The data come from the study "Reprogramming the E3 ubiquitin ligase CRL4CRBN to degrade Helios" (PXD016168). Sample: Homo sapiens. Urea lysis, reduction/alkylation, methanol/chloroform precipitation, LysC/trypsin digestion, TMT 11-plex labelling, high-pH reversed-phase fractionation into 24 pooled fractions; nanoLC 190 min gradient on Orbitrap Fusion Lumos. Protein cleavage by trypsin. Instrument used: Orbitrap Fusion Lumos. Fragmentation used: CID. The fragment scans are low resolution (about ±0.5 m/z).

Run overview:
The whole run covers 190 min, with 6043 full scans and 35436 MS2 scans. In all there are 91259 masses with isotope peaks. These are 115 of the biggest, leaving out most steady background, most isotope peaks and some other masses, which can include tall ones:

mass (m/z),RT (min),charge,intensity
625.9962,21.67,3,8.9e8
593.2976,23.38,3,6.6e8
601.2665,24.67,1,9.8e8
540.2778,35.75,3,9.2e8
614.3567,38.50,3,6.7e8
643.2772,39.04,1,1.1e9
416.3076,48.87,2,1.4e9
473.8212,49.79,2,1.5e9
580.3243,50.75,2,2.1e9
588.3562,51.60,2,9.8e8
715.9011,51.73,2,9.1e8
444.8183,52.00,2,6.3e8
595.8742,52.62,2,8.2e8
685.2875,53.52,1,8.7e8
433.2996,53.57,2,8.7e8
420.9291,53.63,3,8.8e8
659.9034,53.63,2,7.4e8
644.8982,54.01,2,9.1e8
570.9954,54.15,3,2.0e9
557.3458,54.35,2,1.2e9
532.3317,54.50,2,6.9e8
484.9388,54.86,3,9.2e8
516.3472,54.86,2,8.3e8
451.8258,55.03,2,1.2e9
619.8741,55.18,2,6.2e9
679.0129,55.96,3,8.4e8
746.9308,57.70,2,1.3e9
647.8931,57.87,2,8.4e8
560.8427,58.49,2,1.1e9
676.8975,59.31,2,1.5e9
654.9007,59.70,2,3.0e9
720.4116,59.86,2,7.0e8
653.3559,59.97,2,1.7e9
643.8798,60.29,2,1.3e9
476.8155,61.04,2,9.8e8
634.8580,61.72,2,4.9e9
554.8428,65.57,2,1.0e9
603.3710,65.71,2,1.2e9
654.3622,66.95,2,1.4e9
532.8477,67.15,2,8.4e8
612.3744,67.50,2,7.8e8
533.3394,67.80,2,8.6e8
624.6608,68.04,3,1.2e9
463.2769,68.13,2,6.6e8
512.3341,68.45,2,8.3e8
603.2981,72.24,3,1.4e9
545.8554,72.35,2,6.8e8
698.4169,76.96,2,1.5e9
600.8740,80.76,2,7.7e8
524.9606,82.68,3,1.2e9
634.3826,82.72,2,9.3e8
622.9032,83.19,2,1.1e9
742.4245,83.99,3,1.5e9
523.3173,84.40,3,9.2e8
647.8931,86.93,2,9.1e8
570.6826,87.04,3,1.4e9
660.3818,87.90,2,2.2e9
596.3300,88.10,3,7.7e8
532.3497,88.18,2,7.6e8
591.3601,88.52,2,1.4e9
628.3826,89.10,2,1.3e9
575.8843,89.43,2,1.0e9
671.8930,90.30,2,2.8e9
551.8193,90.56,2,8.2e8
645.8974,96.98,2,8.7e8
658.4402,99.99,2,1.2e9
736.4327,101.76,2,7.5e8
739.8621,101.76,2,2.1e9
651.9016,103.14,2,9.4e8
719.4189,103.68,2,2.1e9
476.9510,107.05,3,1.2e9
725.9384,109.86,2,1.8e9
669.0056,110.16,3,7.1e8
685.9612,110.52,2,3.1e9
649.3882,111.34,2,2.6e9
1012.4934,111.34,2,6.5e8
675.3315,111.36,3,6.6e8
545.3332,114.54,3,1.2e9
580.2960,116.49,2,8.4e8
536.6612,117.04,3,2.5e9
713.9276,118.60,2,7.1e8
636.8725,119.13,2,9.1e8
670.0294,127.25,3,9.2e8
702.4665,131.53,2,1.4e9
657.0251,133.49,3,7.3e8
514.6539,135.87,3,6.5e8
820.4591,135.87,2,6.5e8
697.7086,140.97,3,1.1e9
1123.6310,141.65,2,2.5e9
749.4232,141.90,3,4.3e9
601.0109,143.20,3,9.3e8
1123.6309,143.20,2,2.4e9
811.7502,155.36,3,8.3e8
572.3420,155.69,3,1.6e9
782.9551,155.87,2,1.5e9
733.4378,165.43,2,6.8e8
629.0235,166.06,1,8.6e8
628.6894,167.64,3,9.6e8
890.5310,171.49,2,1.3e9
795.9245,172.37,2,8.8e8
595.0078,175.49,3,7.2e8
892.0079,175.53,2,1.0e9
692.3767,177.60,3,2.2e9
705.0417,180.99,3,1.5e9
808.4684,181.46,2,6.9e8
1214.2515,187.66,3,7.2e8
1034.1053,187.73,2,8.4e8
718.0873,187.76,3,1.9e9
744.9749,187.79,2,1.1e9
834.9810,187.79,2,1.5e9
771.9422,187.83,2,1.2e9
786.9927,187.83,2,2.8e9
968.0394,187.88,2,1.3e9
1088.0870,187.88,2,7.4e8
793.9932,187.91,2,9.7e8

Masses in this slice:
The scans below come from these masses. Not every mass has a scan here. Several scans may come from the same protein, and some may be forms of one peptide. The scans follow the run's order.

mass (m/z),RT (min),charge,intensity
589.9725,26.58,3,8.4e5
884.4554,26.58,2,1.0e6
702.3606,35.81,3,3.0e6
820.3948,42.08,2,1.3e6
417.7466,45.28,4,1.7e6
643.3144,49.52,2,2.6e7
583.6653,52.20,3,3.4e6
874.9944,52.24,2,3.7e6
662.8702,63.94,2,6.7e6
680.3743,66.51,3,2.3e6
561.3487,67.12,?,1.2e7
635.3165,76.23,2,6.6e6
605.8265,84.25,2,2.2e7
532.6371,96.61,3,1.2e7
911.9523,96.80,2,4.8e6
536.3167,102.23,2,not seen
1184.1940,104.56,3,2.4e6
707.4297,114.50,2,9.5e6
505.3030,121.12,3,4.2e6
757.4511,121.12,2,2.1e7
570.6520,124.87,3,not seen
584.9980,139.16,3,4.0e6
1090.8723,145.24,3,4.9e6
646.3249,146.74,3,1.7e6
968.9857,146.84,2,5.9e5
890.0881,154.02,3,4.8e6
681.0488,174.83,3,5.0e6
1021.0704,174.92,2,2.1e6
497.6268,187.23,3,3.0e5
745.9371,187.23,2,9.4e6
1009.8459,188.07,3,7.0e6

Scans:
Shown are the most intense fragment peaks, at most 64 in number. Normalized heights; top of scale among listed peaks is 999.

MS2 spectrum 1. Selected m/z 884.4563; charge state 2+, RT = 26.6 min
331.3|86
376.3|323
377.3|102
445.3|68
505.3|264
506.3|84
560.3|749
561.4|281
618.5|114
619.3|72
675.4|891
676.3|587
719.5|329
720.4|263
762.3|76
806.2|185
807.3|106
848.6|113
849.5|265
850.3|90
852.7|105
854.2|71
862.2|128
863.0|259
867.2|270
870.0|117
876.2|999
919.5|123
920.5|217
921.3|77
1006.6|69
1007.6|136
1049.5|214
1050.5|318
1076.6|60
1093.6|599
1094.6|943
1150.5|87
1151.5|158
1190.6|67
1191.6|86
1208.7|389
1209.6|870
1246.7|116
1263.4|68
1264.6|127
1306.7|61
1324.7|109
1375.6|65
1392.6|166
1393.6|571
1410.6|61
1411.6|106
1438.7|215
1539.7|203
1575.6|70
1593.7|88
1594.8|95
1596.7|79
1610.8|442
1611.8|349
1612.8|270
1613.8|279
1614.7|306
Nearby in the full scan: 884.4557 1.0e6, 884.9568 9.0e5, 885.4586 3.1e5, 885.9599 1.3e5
Labelled peaks:
* 331.3 = b1
* 376.3 = y1
* 377.3 = y1 isotope
* 445.3 = b2
* 505.3 = y2
* 506.3 = y2 isotope
* 560.3 = b3
* 561.4 = b3 isotope
* 618.5 = y3
* 675.4 = b4
* 719.5 = y4
* 762.3 = b5
* 848.6 = y5
* 849.5 = b6
* 850.3 = b6 isotope
* 919.5 = y6
* 920.5 = b7
* 921.3 = b7 isotope
* 1006.6 = y7
* 1049.5 = b8
* 1076.6 = y8-NH3
* 1093.6 = y8
* 1150.5 = b9
* 1190.6 = y9-H2O
* 1191.6 = y9-NH3
* 1208.7 = y9
* 1246.7 = b10-NH3
* 1263.4 = b10
* 1306.7 = y10-NH3
* 1375.6 = b11-NH3
* 1392.6 = b11
Top candidate: (+229.16)-TNDDSSAETIEK(+229.16) (confident)

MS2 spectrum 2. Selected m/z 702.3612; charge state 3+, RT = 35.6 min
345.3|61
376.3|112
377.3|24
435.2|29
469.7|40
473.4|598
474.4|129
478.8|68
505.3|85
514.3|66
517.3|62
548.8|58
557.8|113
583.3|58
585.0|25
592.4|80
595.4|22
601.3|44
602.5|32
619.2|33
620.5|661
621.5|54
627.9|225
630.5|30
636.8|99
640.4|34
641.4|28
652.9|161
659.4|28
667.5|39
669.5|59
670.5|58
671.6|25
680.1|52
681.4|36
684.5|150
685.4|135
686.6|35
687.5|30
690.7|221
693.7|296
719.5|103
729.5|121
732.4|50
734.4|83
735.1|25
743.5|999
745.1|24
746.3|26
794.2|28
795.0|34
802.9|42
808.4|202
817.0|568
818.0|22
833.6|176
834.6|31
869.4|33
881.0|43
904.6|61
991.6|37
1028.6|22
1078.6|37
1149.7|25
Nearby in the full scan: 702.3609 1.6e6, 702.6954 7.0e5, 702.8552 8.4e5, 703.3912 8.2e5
Labelled peaks:
* 345.3 = b1
* 376.3 = y1
* 377.3 = y1 isotope
* 435.2 = b6++
* 473.4 = y2
* 474.4 = y2 isotope
* 478.8 = b7++
* 505.3 = b8-H2O++
* 514.3 = b8++
* 517.3 = b3
* 557.8 = b9++
* 592.4 = b10-H2O++
* 601.3 = b10++
* 620.5 = y3
* 621.5 = y3 isotope
* 627.9 = b11-H2O++
* 636.8 = b11++
* 693.7 = b12++
* 719.5 = y4
* 732.4 = b5
* 734.4 = b13-H2O++
* 743.5 = b13++
* 795.0 = y13++
* 817.0 = b14++
* 833.6 = y5
* 834.6 = y5 isotope
* 869.4 = b6
* 881.0 = y15++
* 904.6 = y6
* 991.6 = y7
* 1078.6 = y8
* 1149.7 = y9
Top candidate: (+229.16)-N(+0.98)GDSQHSASSANVFPK(+229.16) (confident)

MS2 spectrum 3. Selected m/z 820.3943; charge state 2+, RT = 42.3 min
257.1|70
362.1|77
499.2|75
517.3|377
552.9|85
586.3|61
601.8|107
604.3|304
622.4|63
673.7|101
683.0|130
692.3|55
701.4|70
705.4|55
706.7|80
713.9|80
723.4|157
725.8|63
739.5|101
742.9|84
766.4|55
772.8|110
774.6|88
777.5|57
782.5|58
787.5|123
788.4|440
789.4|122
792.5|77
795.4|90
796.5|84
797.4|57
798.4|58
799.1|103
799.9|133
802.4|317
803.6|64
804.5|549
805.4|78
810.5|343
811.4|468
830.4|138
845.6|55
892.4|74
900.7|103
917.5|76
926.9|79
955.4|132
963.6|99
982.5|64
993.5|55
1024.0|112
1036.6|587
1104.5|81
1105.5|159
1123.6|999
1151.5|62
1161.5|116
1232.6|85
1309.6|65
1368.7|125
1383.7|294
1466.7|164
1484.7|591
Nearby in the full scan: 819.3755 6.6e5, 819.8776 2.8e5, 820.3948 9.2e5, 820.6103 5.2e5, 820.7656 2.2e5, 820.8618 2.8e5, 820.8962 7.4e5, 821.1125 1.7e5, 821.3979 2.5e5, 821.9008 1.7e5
Labelled peaks:
* 257.1 = y2
* 499.2 = y4-H2O
* 517.3 = y4
* 586.3 = y5-H2O
* 604.3 = y5
* 622.4 = b4
* 705.4 = b5-H2O
* 723.4 = b5
* 782.5 = a6
* 792.5 = b6-H2O
* 810.5 = b6
* 811.4 = precursor-H2O++
* 830.4 = y7
* 917.5 = y8
* 1036.6 = b8
* 1105.5 = y10
* 1123.6 = b9
* 1309.6 = y12
* 1383.7 = b11
* 1466.7 = b12-H2O
* 1484.7 = b12
Top candidate: (+229.16)-TGFSTSPESPYTH (confident)

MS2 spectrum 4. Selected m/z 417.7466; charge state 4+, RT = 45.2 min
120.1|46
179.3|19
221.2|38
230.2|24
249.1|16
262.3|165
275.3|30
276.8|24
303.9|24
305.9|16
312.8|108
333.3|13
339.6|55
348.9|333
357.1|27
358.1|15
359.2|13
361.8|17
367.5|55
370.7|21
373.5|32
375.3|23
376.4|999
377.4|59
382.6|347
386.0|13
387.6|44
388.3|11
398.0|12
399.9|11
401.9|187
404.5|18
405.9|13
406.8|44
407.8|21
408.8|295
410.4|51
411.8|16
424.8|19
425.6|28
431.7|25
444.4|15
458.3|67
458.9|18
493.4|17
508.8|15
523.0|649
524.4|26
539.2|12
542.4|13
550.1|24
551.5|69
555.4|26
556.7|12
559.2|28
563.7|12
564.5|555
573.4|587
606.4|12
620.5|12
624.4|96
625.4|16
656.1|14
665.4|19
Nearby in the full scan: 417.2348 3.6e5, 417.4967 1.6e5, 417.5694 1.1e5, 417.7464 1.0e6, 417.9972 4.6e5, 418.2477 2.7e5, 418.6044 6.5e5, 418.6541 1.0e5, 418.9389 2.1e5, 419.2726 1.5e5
Labelled peaks:
* 120.1 = Imm-F
* 262.3 = y2++ or b5-H2O+++
* 312.8 = y3++
* 348.9 = b7+++
* 376.4 = y1
* 382.6 = b8+++
* 401.9 = b5++
* 458.3 = b6++
* 523.0 = b7++
* 524.4 = a3
* 564.5 = b8-H2O++
* 573.4 = b8++
* 624.4 = y3
* 625.4 = y3 isotope
Top candidate: (+229.16)-GQHLHLETFK(+229.16) (confident)

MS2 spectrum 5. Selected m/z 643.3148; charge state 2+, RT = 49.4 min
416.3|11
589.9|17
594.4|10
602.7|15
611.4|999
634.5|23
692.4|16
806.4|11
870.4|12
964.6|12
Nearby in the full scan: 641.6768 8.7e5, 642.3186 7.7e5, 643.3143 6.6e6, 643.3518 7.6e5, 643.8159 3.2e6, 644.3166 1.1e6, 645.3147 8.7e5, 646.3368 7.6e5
Labelled peaks:
* 416.3 = b1
* 634.5 = precursor-H2O++
* 692.4 = b3
* 806.4 = b4
* 964.6 = b6
Top candidate: (+229.16)-WFENSAM(+15.99)R (probable)

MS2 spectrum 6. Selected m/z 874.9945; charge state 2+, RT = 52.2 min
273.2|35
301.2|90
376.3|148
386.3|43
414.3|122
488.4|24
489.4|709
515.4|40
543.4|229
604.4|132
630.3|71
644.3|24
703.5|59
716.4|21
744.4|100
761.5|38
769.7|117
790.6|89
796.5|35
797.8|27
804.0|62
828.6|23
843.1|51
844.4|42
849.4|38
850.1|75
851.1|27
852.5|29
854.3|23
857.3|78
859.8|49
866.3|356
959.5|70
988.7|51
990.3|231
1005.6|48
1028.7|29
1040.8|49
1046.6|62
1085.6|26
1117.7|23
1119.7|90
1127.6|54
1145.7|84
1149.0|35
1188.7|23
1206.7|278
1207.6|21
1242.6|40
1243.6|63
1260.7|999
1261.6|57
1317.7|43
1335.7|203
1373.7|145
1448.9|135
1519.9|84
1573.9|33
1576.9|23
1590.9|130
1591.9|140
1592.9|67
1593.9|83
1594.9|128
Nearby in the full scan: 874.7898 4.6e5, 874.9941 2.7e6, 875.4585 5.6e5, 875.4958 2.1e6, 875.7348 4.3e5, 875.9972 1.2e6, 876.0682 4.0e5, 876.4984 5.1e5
Labelled peaks:
* 273.2 = a1
* 301.2 = b1
* 376.3 = y1
* 386.3 = a2
* 414.3 = b2
* 489.4 = y2
* 515.4 = a3
* 543.4 = b3
* 604.4 = y3
* 630.3 = b4
* 703.5 = y4
* 716.4 = a5
* 744.4 = b5
* 790.6 = y5
* 844.4 = a6
* 866.3 = precursor-H2O++
* 959.5 = b7
* 988.7 = y7-NH3
* 1005.6 = y7
* 1046.6 = b8
* 1117.7 = a9
* 1119.7 = y8
* 1127.6 = b9-H2O
* 1145.7 = b9
* 1188.7 = y9-H2O
* 1206.7 = y9
* 1207.6 = y9 isotope
* 1242.6 = b10-H2O
* 1243.6 = b10-NH3
* 1260.7 = b10
* 1261.6 = b10 isotope
* 1317.7 = y10-H2O
* 1335.7 = y10
* 1373.7 = b11
* 1448.9 = y11
Top candidate: (+229.16)-AIESNQSSVDLK(+229.16) (confident)

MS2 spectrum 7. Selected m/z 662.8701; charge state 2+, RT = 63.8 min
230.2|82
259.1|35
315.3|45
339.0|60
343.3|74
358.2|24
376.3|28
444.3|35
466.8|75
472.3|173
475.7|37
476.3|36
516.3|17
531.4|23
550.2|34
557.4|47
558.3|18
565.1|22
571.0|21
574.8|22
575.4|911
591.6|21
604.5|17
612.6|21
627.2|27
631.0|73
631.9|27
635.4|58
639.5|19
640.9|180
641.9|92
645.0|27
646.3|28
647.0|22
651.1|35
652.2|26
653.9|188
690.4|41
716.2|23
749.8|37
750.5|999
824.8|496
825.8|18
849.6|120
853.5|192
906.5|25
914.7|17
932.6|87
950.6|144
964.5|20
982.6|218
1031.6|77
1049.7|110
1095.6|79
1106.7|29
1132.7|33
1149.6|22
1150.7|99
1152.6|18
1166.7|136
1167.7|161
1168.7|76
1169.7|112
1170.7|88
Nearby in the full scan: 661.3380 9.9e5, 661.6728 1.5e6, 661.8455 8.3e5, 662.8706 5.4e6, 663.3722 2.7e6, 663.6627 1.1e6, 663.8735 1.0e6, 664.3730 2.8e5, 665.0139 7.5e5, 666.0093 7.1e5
Labelled peaks:
* 259.1 = y2-NH3
* 315.3 = a1
* 343.3 = b1
* 358.2 = y3-NH3
* 444.3 = a2
* 472.3 = b2
* 476.3 = y4
* 557.4 = y5-H2O
* 575.4 = y5
* 635.4 = b3
* 653.9 = precursor-H2O++
* 690.4 = y6
* 750.5 = b4
* 849.6 = b5
* 853.5 = y7
* 932.6 = b6-H2O
* 950.6 = b6
* 964.5 = y8-H2O
* 982.6 = y8
* 1031.6 = b7-H2O
* 1049.7 = b7
* 1132.7 = b8-H2O
* 1150.7 = b8
Top candidate: (+229.16)-LEYDVTVTR (confident)

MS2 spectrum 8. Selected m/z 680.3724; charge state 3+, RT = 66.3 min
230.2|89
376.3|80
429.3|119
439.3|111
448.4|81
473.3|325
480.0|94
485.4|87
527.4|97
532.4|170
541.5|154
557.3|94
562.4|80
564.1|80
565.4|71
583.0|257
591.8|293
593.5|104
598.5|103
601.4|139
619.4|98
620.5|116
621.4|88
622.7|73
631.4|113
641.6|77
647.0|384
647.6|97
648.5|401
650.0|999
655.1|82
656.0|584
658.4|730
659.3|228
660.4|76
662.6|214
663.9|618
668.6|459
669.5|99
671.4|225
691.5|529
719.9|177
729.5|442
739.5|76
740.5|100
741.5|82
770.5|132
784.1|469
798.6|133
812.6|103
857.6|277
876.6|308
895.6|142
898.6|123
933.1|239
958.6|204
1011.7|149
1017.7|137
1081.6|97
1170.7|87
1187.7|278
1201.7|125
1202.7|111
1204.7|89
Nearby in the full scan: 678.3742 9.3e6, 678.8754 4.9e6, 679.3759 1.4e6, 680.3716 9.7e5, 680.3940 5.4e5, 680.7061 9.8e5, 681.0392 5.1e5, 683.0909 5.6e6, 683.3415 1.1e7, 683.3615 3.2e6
Labelled peaks:
* 429.3 = y8++
* 448.4 = b7++
* 473.3 = y4
* 480.0 = y9++
* 532.4 = b8-H2O++
* 541.5 = b8++
* 564.1 = y10-H2O++
* 583.0 = b9-H2O++
* 591.8 = b9++
* 593.5 = b3
* 601.4 = y5
* 647.0 = b10-H2O++
* 656.0 = b10++
* 658.4 = y6
* 659.3 = y6 isotope
* 671.4 = y13-H2O++
* 691.5 = b11++
* 719.9 = b12++
* 729.5 = y7
* 784.1 = b13++
* 812.6 = b14++
* 857.6 = y8
* 876.6 = b15++
* 895.6 = b7
* 933.1 = b16++
* 958.6 = y9
* 1081.6 = b8
Top candidate: (+229.16)-HLLSGGTWTQAGQGQLR (confident)

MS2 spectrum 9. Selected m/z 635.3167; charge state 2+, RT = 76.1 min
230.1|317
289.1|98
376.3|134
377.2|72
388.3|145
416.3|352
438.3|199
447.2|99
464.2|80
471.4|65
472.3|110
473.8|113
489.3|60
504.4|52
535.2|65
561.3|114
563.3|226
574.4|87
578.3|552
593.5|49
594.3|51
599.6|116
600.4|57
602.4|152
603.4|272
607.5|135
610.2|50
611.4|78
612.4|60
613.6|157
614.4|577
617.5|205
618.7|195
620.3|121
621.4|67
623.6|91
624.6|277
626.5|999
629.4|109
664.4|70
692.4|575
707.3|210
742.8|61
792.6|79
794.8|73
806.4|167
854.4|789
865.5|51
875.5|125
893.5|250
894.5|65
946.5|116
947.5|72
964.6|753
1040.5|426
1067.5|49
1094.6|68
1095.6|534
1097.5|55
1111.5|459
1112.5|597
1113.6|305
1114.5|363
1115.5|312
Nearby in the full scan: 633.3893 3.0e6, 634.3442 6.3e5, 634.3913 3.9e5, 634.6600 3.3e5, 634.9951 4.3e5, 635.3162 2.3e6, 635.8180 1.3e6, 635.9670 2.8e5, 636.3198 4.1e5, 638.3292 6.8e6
Against scan 5, the neutral mass is about 16.00 Da lighter. Recurring here: scan 5's b1, b3, b4 and b6.
Labelled peaks:
* 289.1 = y2-NH3
* 377.2 = y3
* 388.3 = a1
* 416.3 = b1
* 447.2 = y4-NH3
* 464.2 = y4
* 535.2 = a2
* 561.3 = y5-NH3
* 563.3 = b2
* 578.3 = y5
* 626.5 = precursor-H2O++
* 664.4 = a3
* 692.4 = b3
* 707.3 = y6
* 806.4 = b4
* 854.4 = y7
* 865.5 = a5
* 875.5 = b5-H2O
* 893.5 = b5
* 894.5 = b5 isotope
* 946.5 = b6-H2O
* 964.6 = b6
* 1067.5 = a7
* 1095.6 = b7
Top candidate: (+229.16)-WFENSAMR (confident)

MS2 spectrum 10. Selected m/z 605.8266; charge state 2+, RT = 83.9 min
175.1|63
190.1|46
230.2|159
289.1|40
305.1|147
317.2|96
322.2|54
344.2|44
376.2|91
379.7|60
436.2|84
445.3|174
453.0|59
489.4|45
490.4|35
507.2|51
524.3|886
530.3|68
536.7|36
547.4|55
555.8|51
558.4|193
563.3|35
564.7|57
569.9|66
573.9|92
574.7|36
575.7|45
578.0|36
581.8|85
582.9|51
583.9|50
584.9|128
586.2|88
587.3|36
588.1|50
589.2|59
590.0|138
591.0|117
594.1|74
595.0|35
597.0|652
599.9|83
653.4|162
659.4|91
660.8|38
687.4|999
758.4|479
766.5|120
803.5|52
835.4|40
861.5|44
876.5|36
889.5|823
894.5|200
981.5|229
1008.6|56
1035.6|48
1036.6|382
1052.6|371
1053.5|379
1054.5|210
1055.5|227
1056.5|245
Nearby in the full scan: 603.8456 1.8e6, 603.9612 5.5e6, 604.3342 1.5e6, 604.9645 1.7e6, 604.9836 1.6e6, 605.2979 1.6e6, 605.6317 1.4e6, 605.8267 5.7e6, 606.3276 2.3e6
Labelled peaks:
* 175.1 = y1
* 305.1 = y2-NH3
* 317.2 = b1
* 322.2 = y2
* 436.2 = y3-NH3
* 445.3 = b2
* 507.2 = y4-NH3
* 524.3 = y4
* 530.3 = a3
* 558.4 = b3
* 597.0 = precursor-H2O++
* 653.4 = y5
* 659.4 = a4
* 687.4 = b4
* 758.4 = b5
* 766.5 = y6
* 861.5 = a6
* 876.5 = y7-H2O
* 889.5 = b6
* 894.5 = y7
* 1008.6 = a7
* 1036.6 = b7
Top candidate: (+229.16)-SQIEAMFR (confident)

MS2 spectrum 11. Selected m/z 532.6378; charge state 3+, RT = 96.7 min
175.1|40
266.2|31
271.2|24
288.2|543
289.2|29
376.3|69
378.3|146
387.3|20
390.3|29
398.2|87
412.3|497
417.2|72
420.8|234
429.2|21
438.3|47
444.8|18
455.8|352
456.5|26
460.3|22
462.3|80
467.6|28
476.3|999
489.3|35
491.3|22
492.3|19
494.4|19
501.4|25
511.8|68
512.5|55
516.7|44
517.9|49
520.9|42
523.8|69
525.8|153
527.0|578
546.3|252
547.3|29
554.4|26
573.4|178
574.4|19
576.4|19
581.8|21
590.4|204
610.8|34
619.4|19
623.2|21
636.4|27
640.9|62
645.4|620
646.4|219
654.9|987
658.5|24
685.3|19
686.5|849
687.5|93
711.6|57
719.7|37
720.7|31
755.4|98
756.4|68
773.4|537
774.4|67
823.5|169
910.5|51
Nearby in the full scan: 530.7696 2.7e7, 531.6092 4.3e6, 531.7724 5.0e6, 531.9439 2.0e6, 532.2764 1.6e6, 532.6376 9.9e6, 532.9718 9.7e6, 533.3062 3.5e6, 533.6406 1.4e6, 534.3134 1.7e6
Labelled peaks:
* 175.1 = y1
* 271.2 = y2-NH3
* 288.2 = y2
* 378.3 = y6-H2O++
* 412.3 = b5++
* 417.2 = y3
* 455.8 = y7++
* 460.3 = b2
* 476.3 = b6++
* 512.5 = y8++
* 525.8 = b7++
* 527.0 = precursor-H2O+++
* 546.3 = y4
* 547.3 = y4 isotope
* 573.4 = b3
* 574.4 = b3 isotope
* 590.4 = b8++
* 645.4 = y5
* 646.4 = y5 isotope
* 654.9 = b9++
* 686.5 = b4
* 687.5 = b4 isotope
* 711.6 = b10++
* 755.4 = y6-H2O
* 773.4 = y6
* 774.4 = y6 isotope
* 823.5 = b5
* 910.5 = y7
Top candidate: (+229.16)-ETLLHQVEELR (confident)

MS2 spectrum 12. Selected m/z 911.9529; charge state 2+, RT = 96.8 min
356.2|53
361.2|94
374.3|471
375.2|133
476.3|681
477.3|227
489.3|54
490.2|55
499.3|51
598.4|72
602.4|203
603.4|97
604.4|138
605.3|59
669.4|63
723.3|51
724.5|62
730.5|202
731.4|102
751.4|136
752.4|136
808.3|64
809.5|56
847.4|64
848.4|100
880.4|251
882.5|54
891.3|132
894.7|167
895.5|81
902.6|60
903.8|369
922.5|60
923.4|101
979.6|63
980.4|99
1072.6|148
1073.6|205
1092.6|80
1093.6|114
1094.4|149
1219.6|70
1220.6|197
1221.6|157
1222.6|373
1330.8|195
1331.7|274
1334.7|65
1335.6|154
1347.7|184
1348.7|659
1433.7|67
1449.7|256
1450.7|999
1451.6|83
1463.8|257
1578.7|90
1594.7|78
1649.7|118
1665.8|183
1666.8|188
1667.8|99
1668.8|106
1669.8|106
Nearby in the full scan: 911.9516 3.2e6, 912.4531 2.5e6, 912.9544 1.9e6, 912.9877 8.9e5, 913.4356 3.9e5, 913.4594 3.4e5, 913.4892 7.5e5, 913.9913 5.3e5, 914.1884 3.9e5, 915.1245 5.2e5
Labelled peaks:
* 356.2 = y3-H2O
* 361.2 = b1
* 374.3 = y3
* 375.2 = y3 isotope
* 476.3 = b2
* 477.3 = b2 isotope
* 489.3 = y4
* 499.3 = y9-H2O++
* 602.4 = y5
* 603.4 = y5 isotope
* 604.4 = b3
* 605.3 = b3 isotope
* 731.4 = y6
* 751.4 = b4
* 808.3 = b5
* 922.5 = b6
* 979.6 = b7
* 1072.6 = y10
* 1092.6 = b8
* 1219.6 = y11
* 1221.6 = b9
* 1330.8 = y12-NH3
* 1334.7 = b10
* 1347.7 = y12
* 1449.7 = b11
Top candidate: (+229.16)-MDQFGNGLEIDQAR (confident)

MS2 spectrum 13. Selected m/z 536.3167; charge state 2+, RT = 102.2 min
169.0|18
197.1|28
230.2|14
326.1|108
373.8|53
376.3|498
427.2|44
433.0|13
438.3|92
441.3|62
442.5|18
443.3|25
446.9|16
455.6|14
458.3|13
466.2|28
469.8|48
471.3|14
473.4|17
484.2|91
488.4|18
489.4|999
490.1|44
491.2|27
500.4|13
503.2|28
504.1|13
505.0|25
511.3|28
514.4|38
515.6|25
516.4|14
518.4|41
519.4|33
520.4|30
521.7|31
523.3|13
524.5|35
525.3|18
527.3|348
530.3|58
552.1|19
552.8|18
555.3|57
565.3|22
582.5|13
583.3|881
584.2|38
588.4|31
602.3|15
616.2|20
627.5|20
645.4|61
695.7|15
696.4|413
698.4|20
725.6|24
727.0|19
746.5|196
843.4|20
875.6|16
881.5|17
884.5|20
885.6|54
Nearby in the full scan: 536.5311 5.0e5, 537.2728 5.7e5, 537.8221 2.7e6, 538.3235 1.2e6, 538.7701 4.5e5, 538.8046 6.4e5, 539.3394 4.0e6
Labelled peaks: no ion series assigned
Top candidate: unknown

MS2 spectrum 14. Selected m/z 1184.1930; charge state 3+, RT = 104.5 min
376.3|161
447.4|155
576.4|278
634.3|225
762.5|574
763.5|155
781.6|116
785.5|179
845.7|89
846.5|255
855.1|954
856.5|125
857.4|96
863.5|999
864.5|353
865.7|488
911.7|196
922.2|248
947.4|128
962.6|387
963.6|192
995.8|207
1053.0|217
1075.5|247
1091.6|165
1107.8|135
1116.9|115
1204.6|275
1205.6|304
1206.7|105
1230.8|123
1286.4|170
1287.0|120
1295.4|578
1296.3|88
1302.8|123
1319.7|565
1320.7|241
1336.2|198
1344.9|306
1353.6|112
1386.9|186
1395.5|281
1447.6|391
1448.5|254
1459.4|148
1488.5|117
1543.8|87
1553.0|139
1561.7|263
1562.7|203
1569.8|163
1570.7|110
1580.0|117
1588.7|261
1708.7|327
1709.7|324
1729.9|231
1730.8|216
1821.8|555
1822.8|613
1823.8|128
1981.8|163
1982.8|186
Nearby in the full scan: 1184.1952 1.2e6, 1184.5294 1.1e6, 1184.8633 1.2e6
Labelled peaks:
* 376.3 = y1
* 447.4 = y2
* 576.4 = y3
* 634.3 = b3
* 762.5 = y5
* 763.5 = y5 isotope
* 781.6 = b11++
* 785.5 = y12++
* 846.5 = b5 or y6-NH3
* 855.1 = b12++
* 856.5 = y13-H2O++
* 863.5 = y6
* 864.5 = y6 isotope
* 865.7 = y13++
* 911.7 = b13++
* 922.2 = y14++
* 947.4 = b6
* 962.6 = y7
* 963.6 = y7 isotope
* 995.8 = y15++
* 1075.5 = b7
* 1091.6 = y8
* 1116.9 = y17++ or b16++
* 1204.6 = b8
* 1205.6 = y9
* 1206.7 = y9 isotope
* 1230.8 = b18++
* 1295.4 = b19++
* 1302.8 = y20++
* 1319.7 = y10
* 1320.7 = y10 isotope
* 1344.9 = b20++
* 1353.6 = y21++
* 1395.5 = b21++
* 1447.6 = b10
* 1448.5 = b10 isotope
* 1459.4 = y23++
* 1488.5 = b23++
* 1543.8 = b24-H2O++ or b11-H2O
* 1553.0 = b24++
* 1561.7 = b11
* 1562.7 = b11 isotope
* 1569.8 = y12
* 1570.7 = y12 isotope
* 1708.7 = b12
* 1709.7 = b12 isotope
* 1729.9 = y13
* 1730.8 = y13 isotope
* 1821.8 = b13
* 1822.8 = b13 isotope
* 1981.8 = b14
* 1982.8 = b14 isotope
Top candidate: (+229.16)-EC(+57.02)DPDTQEDQNFIC(+57.02)SYNNEVTGEEAK(+229.16) (confident)

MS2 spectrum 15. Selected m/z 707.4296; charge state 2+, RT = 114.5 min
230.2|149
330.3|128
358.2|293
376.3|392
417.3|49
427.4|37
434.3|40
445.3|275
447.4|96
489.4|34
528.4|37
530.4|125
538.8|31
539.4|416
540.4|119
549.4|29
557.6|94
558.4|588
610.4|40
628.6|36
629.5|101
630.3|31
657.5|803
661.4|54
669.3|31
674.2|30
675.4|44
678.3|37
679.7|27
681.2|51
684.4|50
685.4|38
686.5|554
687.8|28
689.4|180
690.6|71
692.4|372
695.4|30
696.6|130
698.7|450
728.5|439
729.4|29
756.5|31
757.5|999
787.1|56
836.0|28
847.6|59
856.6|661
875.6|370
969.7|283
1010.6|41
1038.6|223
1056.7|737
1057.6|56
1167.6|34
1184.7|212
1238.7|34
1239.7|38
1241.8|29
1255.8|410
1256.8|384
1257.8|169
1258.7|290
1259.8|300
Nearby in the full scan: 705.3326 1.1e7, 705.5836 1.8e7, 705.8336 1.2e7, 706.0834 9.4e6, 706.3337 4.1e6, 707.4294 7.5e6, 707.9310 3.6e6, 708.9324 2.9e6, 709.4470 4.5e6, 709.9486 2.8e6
Labelled peaks:
* 330.3 = a1
* 358.2 = b1
* 376.3 = y1
* 417.3 = a2
* 427.4 = b2-H2O
* 445.3 = b2
* 530.4 = a3
* 539.4 = y2
* 558.4 = b3
* 629.5 = a4
* 657.5 = b4
* 686.5 = y3
* 698.7 = precursor-H2O++
* 728.5 = b5
* 729.4 = b5 isotope
* 757.5 = y4
* 847.6 = a6
* 856.6 = y5
* 875.6 = b6
* 969.7 = y6
* 1038.6 = b7
* 1056.7 = y7
* 1057.6 = y7 isotope
Top candidate: (+229.16)-QSLVAFYK(+229.16) (confident)

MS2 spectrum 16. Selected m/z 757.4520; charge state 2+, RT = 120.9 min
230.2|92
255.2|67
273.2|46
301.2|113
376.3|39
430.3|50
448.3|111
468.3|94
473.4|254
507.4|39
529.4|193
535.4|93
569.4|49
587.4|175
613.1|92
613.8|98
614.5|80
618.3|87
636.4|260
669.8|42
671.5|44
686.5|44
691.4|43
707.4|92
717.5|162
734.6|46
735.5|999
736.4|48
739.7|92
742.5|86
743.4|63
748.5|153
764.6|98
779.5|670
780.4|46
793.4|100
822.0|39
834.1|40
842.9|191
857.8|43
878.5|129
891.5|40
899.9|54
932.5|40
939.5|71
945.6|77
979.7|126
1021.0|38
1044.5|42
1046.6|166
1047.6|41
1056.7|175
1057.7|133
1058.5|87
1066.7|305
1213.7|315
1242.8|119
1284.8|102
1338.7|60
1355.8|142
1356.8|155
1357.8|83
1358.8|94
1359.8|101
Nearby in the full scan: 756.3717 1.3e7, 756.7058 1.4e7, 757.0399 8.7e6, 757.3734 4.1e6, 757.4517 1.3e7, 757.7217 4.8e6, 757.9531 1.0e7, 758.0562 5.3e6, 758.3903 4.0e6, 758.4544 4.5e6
Labelled peaks:
* 255.2 = y2-NH3
* 273.2 = a1
* 301.2 = b1
* 430.3 = b2-H2O
* 448.3 = b2
* 468.3 = y4
* 507.4 = a3
* 535.4 = b3
* 569.4 = y5
* 618.3 = b4-H2O
* 636.4 = b4
* 707.4 = a5
* 717.5 = b5-H2O
* 735.5 = b5
* 736.4 = b5 isotope
* 748.5 = precursor-H2O++
* 779.5 = y7
* 780.4 = y7 isotope
* 878.5 = y8
* 945.6 = b7
* 979.7 = y9
* 1046.6 = b8
* 1047.6 = b8 isotope
* 1066.7 = y10
* 1213.7 = y11
* 1242.8 = b10
Top candidate: (+229.16)-AFSTVPLTPVPR (confident)

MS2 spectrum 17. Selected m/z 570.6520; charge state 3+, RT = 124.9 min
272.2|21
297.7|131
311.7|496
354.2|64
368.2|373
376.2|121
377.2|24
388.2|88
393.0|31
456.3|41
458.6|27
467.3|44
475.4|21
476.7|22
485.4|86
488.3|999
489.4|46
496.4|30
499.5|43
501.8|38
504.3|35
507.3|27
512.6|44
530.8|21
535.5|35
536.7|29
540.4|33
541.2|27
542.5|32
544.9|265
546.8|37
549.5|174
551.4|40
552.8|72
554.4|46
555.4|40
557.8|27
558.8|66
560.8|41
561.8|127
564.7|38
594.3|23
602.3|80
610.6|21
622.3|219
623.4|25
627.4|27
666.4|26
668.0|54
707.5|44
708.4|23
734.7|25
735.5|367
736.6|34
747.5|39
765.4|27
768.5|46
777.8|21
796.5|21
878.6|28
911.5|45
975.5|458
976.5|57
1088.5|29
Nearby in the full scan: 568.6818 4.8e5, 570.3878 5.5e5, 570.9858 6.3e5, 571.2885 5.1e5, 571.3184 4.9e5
Labelled peaks:
* 311.7 = b4++
* 368.2 = b5++
* 388.2 = b2
* 467.3 = b3-H2O
* 485.4 = b3
* 488.3 = y8++
* 501.8 = b8++
* 544.9 = y9++
* 622.3 = b4
* 623.4 = b4 isotope
* 735.5 = b5
* 736.6 = b5 isotope
* 768.5 = b12++
* 878.6 = y7
* 975.5 = y8
* 976.5 = y8 isotope
* 1088.5 = y9
Top candidate: (+229.16)-SAPHLPGLM(+15.99)C(+57.02)LLR (confident)

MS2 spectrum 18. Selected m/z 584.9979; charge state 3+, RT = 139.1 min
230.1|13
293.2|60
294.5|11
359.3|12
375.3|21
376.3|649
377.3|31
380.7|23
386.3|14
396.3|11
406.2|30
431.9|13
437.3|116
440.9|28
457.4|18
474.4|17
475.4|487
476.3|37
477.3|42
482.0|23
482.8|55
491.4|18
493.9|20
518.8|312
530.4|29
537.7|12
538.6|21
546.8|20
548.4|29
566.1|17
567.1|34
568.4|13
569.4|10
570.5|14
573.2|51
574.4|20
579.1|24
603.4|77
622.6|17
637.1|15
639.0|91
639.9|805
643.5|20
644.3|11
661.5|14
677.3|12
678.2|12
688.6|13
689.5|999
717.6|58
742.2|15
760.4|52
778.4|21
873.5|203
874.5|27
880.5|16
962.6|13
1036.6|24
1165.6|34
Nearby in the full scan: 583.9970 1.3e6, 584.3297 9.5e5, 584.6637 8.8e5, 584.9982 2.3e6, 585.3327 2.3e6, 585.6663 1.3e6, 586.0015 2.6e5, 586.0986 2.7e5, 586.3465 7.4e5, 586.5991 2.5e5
Labelled peaks:
* 376.3 = y1
* 377.3 = y1 isotope
* 380.7 = b5++
* 437.3 = b6++
* 440.9 = y5++
* 475.4 = y2
* 476.3 = y2 isotope
* 518.8 = b7++
* 579.1 = precursor-H2O+++
* 639.9 = b9++
* 689.5 = b10++ or b4
* 717.6 = y4
* 760.4 = b5
* 873.5 = b6
* 874.5 = b6 isotope
* 880.5 = y5
* 1036.6 = b7
* 1165.6 = b8
Top candidate: (+229.16)-DSEQALYELVK(+229.16) (confident)

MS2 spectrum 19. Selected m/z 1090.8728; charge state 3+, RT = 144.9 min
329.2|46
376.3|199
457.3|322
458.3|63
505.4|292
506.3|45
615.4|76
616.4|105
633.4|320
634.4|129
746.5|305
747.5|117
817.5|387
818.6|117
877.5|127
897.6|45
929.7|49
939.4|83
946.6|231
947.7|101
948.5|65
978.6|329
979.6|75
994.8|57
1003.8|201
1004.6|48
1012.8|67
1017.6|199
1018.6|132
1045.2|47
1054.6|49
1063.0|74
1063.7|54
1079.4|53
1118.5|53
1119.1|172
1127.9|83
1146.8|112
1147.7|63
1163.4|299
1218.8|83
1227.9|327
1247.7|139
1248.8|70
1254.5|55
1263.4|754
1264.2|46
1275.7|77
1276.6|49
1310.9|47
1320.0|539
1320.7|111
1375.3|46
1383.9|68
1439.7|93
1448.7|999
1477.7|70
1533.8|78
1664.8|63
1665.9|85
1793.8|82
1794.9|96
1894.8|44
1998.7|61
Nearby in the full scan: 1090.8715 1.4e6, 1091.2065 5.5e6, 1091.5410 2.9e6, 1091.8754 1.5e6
Labelled peaks:
* 329.2 = b1
* 376.3 = y1
* 457.3 = b2
* 458.3 = b2 isotope
* 505.4 = y2
* 506.3 = y2 isotope
* 615.4 = y3-H2O
* 616.4 = y3-NH3
* 633.4 = y3
* 746.5 = y4
* 747.5 = y4 isotope
* 817.5 = y5
* 818.6 = y5 isotope
* 877.5 = b6
* 897.6 = b14++
* 946.6 = y6
* 947.7 = y6 isotope
* 978.6 = b7
* 979.6 = b7 isotope
* 1012.8 = b16++
* 1017.6 = y7
* 1018.6 = y7 isotope
* 1118.5 = b18-H2O++
* 1127.9 = b18++
* 1146.8 = y8 or b9
* 1163.4 = b19++
* 1218.8 = b20-H2O++
* 1227.9 = b20++
* 1247.7 = y9
* 1248.8 = y9 isotope
* 1263.4 = b21++
* 1275.7 = b10
* 1276.6 = b10 isotope
* 1320.0 = b22++
* 1383.9 = b23++
* 1477.7 = y11
* 1533.8 = b12
* 1664.8 = b13
* 1793.8 = b14
* 1794.9 = b14 isotope
* 1894.8 = b15
Top candidate: (+229.16)-VQPPPETPAEEEMETETEAEALQEK(+229.16) (confident)

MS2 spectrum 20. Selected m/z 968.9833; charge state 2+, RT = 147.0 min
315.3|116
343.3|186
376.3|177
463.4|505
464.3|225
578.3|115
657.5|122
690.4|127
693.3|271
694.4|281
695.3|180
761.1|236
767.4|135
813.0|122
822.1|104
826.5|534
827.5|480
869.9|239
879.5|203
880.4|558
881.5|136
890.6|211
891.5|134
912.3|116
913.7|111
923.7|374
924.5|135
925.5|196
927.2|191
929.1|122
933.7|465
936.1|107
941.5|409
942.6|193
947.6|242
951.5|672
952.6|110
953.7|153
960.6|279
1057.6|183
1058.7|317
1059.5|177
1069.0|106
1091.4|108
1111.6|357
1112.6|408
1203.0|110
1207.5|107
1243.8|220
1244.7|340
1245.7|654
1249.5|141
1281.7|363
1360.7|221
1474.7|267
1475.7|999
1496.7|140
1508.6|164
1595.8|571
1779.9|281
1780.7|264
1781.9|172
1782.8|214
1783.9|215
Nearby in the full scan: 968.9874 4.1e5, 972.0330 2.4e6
Labelled peaks:
* 315.3 = a1
* 343.3 = b1
* 376.3 = y1
* 463.4 = y2
* 578.3 = y3
* 826.5 = y5
* 941.5 = y6
* 942.6 = y6 isotope
* 1111.6 = b7
* 1474.7 = b10
Top candidate: (+229.16)-ISMQC(+57.02)FDFTDSK(+229.16) (confident)

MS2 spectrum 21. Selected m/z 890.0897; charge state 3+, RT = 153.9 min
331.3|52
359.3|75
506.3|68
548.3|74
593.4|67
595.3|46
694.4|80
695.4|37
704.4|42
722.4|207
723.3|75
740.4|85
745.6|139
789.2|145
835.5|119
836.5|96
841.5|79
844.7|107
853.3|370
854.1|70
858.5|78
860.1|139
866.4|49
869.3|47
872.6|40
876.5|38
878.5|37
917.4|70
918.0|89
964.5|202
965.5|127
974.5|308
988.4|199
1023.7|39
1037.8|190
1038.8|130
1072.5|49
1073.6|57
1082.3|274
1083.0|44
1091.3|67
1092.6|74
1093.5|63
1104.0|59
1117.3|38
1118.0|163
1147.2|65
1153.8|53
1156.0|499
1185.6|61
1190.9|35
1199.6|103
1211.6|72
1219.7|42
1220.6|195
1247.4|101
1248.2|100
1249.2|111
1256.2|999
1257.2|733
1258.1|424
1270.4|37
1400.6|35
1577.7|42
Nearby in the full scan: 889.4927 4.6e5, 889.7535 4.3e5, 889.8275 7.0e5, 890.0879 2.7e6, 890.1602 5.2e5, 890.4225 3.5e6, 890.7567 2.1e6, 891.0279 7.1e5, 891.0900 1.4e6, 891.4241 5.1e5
Labelled peaks: no ion series assigned
Top candidate: unknown

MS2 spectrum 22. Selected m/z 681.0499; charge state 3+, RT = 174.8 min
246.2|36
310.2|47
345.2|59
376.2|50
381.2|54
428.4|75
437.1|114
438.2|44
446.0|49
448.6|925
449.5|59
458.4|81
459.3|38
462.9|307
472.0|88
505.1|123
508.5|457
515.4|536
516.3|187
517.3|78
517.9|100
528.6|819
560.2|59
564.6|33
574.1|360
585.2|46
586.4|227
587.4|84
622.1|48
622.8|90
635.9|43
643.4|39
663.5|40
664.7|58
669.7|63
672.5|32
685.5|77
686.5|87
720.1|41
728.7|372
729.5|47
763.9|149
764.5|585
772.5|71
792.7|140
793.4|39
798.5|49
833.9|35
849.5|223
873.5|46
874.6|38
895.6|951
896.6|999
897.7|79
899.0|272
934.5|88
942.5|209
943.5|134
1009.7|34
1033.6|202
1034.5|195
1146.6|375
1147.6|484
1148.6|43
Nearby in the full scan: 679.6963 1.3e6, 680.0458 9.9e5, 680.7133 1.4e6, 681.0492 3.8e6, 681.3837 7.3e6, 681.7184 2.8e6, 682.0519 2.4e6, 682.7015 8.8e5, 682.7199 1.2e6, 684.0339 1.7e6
Labelled peaks:
* 246.2 = y2
* 345.2 = y3
* 448.6 = y9++
* 458.4 = y4
* 505.1 = y10++
* 515.4 = y5
* 516.3 = y5 isotope
* 574.1 = b8++
* 586.4 = y6
* 587.4 = y6 isotope
* 643.4 = b4
* 685.5 = y7
* 728.7 = b11++
* 763.9 = b12++
* 772.5 = b5
* 792.7 = b13++
* 798.5 = y8
* 849.5 = b14++ or y16++
* 873.5 = b6
* 895.6 = y9
* 934.5 = b16++
* 1033.6 = b7
* 1146.6 = b8
Top candidate: (+229.16)-LGENETC(+57.02)IPIVAGIVAR (confident)

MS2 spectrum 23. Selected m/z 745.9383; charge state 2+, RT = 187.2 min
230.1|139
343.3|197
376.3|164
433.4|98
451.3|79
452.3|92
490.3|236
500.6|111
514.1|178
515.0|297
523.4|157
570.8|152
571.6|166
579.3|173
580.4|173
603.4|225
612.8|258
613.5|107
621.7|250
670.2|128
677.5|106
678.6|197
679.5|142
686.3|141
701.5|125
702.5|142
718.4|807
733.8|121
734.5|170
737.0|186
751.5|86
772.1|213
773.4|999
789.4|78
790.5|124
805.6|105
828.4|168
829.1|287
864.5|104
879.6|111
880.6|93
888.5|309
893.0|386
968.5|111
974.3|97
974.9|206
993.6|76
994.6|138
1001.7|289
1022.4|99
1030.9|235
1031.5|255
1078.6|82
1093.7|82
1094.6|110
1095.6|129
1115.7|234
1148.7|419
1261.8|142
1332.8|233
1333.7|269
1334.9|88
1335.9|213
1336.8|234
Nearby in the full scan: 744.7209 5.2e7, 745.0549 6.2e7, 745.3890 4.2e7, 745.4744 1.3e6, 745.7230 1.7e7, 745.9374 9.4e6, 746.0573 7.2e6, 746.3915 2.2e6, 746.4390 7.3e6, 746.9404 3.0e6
Labelled peaks:
* 343.3 = b1
* 376.3 = y1
* 490.3 = b2
* 523.4 = y2
* 603.4 = b3
* 718.4 = b4
* 737.0 = precursor-H2O++
* 773.4 = y4
* 888.5 = y5
* 968.5 = b6
* 1001.7 = y6
* 1115.7 = b7
* 1148.7 = y7
Top candidate: (+229.16)-LFLDSYFK(+229.16) (confident)

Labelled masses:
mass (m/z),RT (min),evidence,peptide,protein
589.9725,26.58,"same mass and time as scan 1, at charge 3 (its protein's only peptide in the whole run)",(+229.16)-TNDDSSAETIEK(+229.16),RPGR (rests on one peptide)
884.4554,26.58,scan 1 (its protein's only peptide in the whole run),(+229.16)-TNDDSSAETIEK(+229.16),RPGR (rests on one peptide)
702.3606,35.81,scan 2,(+229.16)-N(+0.98)GDSQHSASSANVFPK(+229.16),TASOR2
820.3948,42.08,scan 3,(+229.16)-TGFSTSPESPYTH,PRMT1
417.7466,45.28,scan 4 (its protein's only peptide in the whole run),(+229.16)-GQHLHLETFK(+229.16),PRAME (rests on one peptide)
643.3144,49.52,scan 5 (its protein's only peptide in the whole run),(+229.16)-WFENSAM(+15.99)R,GCFC2 (rests on one peptide)
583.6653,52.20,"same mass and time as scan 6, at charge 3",(+229.16)-AIESNQSSVDLK(+229.16),NRDE2
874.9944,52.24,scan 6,(+229.16)-AIESNQSSVDLK(+229.16),NRDE2
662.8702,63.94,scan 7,(+229.16)-LEYDVTVTR,PLEKHA5
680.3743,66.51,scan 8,(+229.16)-HLLSGGTWTQAGQGQLR,URB2
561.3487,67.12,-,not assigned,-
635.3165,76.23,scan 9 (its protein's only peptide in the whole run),(+229.16)-WFENSAMR,GCFC2 (rests on one peptide)
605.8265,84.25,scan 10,(+229.16)-SQIEAMFR,URB2
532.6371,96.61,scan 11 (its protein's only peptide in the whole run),(+229.16)-ETLLHQVEELR,CEP128 (rests on one peptide)
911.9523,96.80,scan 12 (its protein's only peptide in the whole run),(+229.16)-MDQFGNGLEIDQAR,EXO1 (rests on one peptide)
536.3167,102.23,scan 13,not assigned,-
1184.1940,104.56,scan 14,(+229.16)-EC(+57.02)DPDTQEDQNFIC(+57.02)SYNNEVTGEEAK(+229.16),TASOR2
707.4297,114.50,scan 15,(+229.16)-QSLVAFYK(+229.16),URB2
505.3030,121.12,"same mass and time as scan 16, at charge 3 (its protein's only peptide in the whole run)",(+229.16)-AFSTVPLTPVPR,CIZ1 (rests on one peptide)
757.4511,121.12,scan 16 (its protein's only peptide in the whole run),(+229.16)-AFSTVPLTPVPR,CIZ1 (rests on one peptide)
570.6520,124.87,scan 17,(+229.16)-SAPHLPGLM(+15.99)C(+57.02)LLR,PELP1
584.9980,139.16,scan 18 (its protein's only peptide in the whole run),(+229.16)-DSEQALYELVK(+229.16),MIER2 (rests on one peptide)
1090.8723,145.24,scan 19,(+229.16)-VQPPPETPAEEEMETETEAEALQEK(+229.16),PELP1
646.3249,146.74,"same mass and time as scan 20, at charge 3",(+229.16)-ISMQC(+57.02)FDFTDSK(+229.16),VPS13C
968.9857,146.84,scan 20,(+229.16)-ISMQC(+57.02)FDFTDSK(+229.16),VPS13C
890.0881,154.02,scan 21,not assigned,-
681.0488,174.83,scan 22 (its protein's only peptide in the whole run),(+229.16)-LGENETC(+57.02)IPIVAGIVAR,SLC25A40 (rests on one peptide)
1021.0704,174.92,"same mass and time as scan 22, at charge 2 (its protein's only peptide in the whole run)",(+229.16)-LGENETC(+57.02)IPIVAGIVAR,SLC25A40 (rests on one peptide)
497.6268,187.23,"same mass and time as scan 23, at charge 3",(+229.16)-LFLDSYFK(+229.16),URB2
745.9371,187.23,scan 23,(+229.16)-LFLDSYFK(+229.16),URB2
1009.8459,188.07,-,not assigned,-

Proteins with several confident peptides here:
- Scans 2 and 14: 2 peptides of Protein TASOR 2 (TASOR2, Q5VWN6). These scans cover residues 901-926 and 1992-2007 of its 2430 residues.
- Scans 8, 10, 15 and 23: 4 peptides of Unhealthy ribosome biogenesis protein 2 homolog (URB2, Q14146). These scans cover residues 50-57, 210-226, 235-242 and 310-317 of its 1524 residues.
- Scans 17 and 19: 2 peptides of Proline-, glutamic acid- and leucine-rich protein 1 (PELP1, Q8IZL8). These scans cover residues 62-74 and 1076-1100 of its 1130 residues.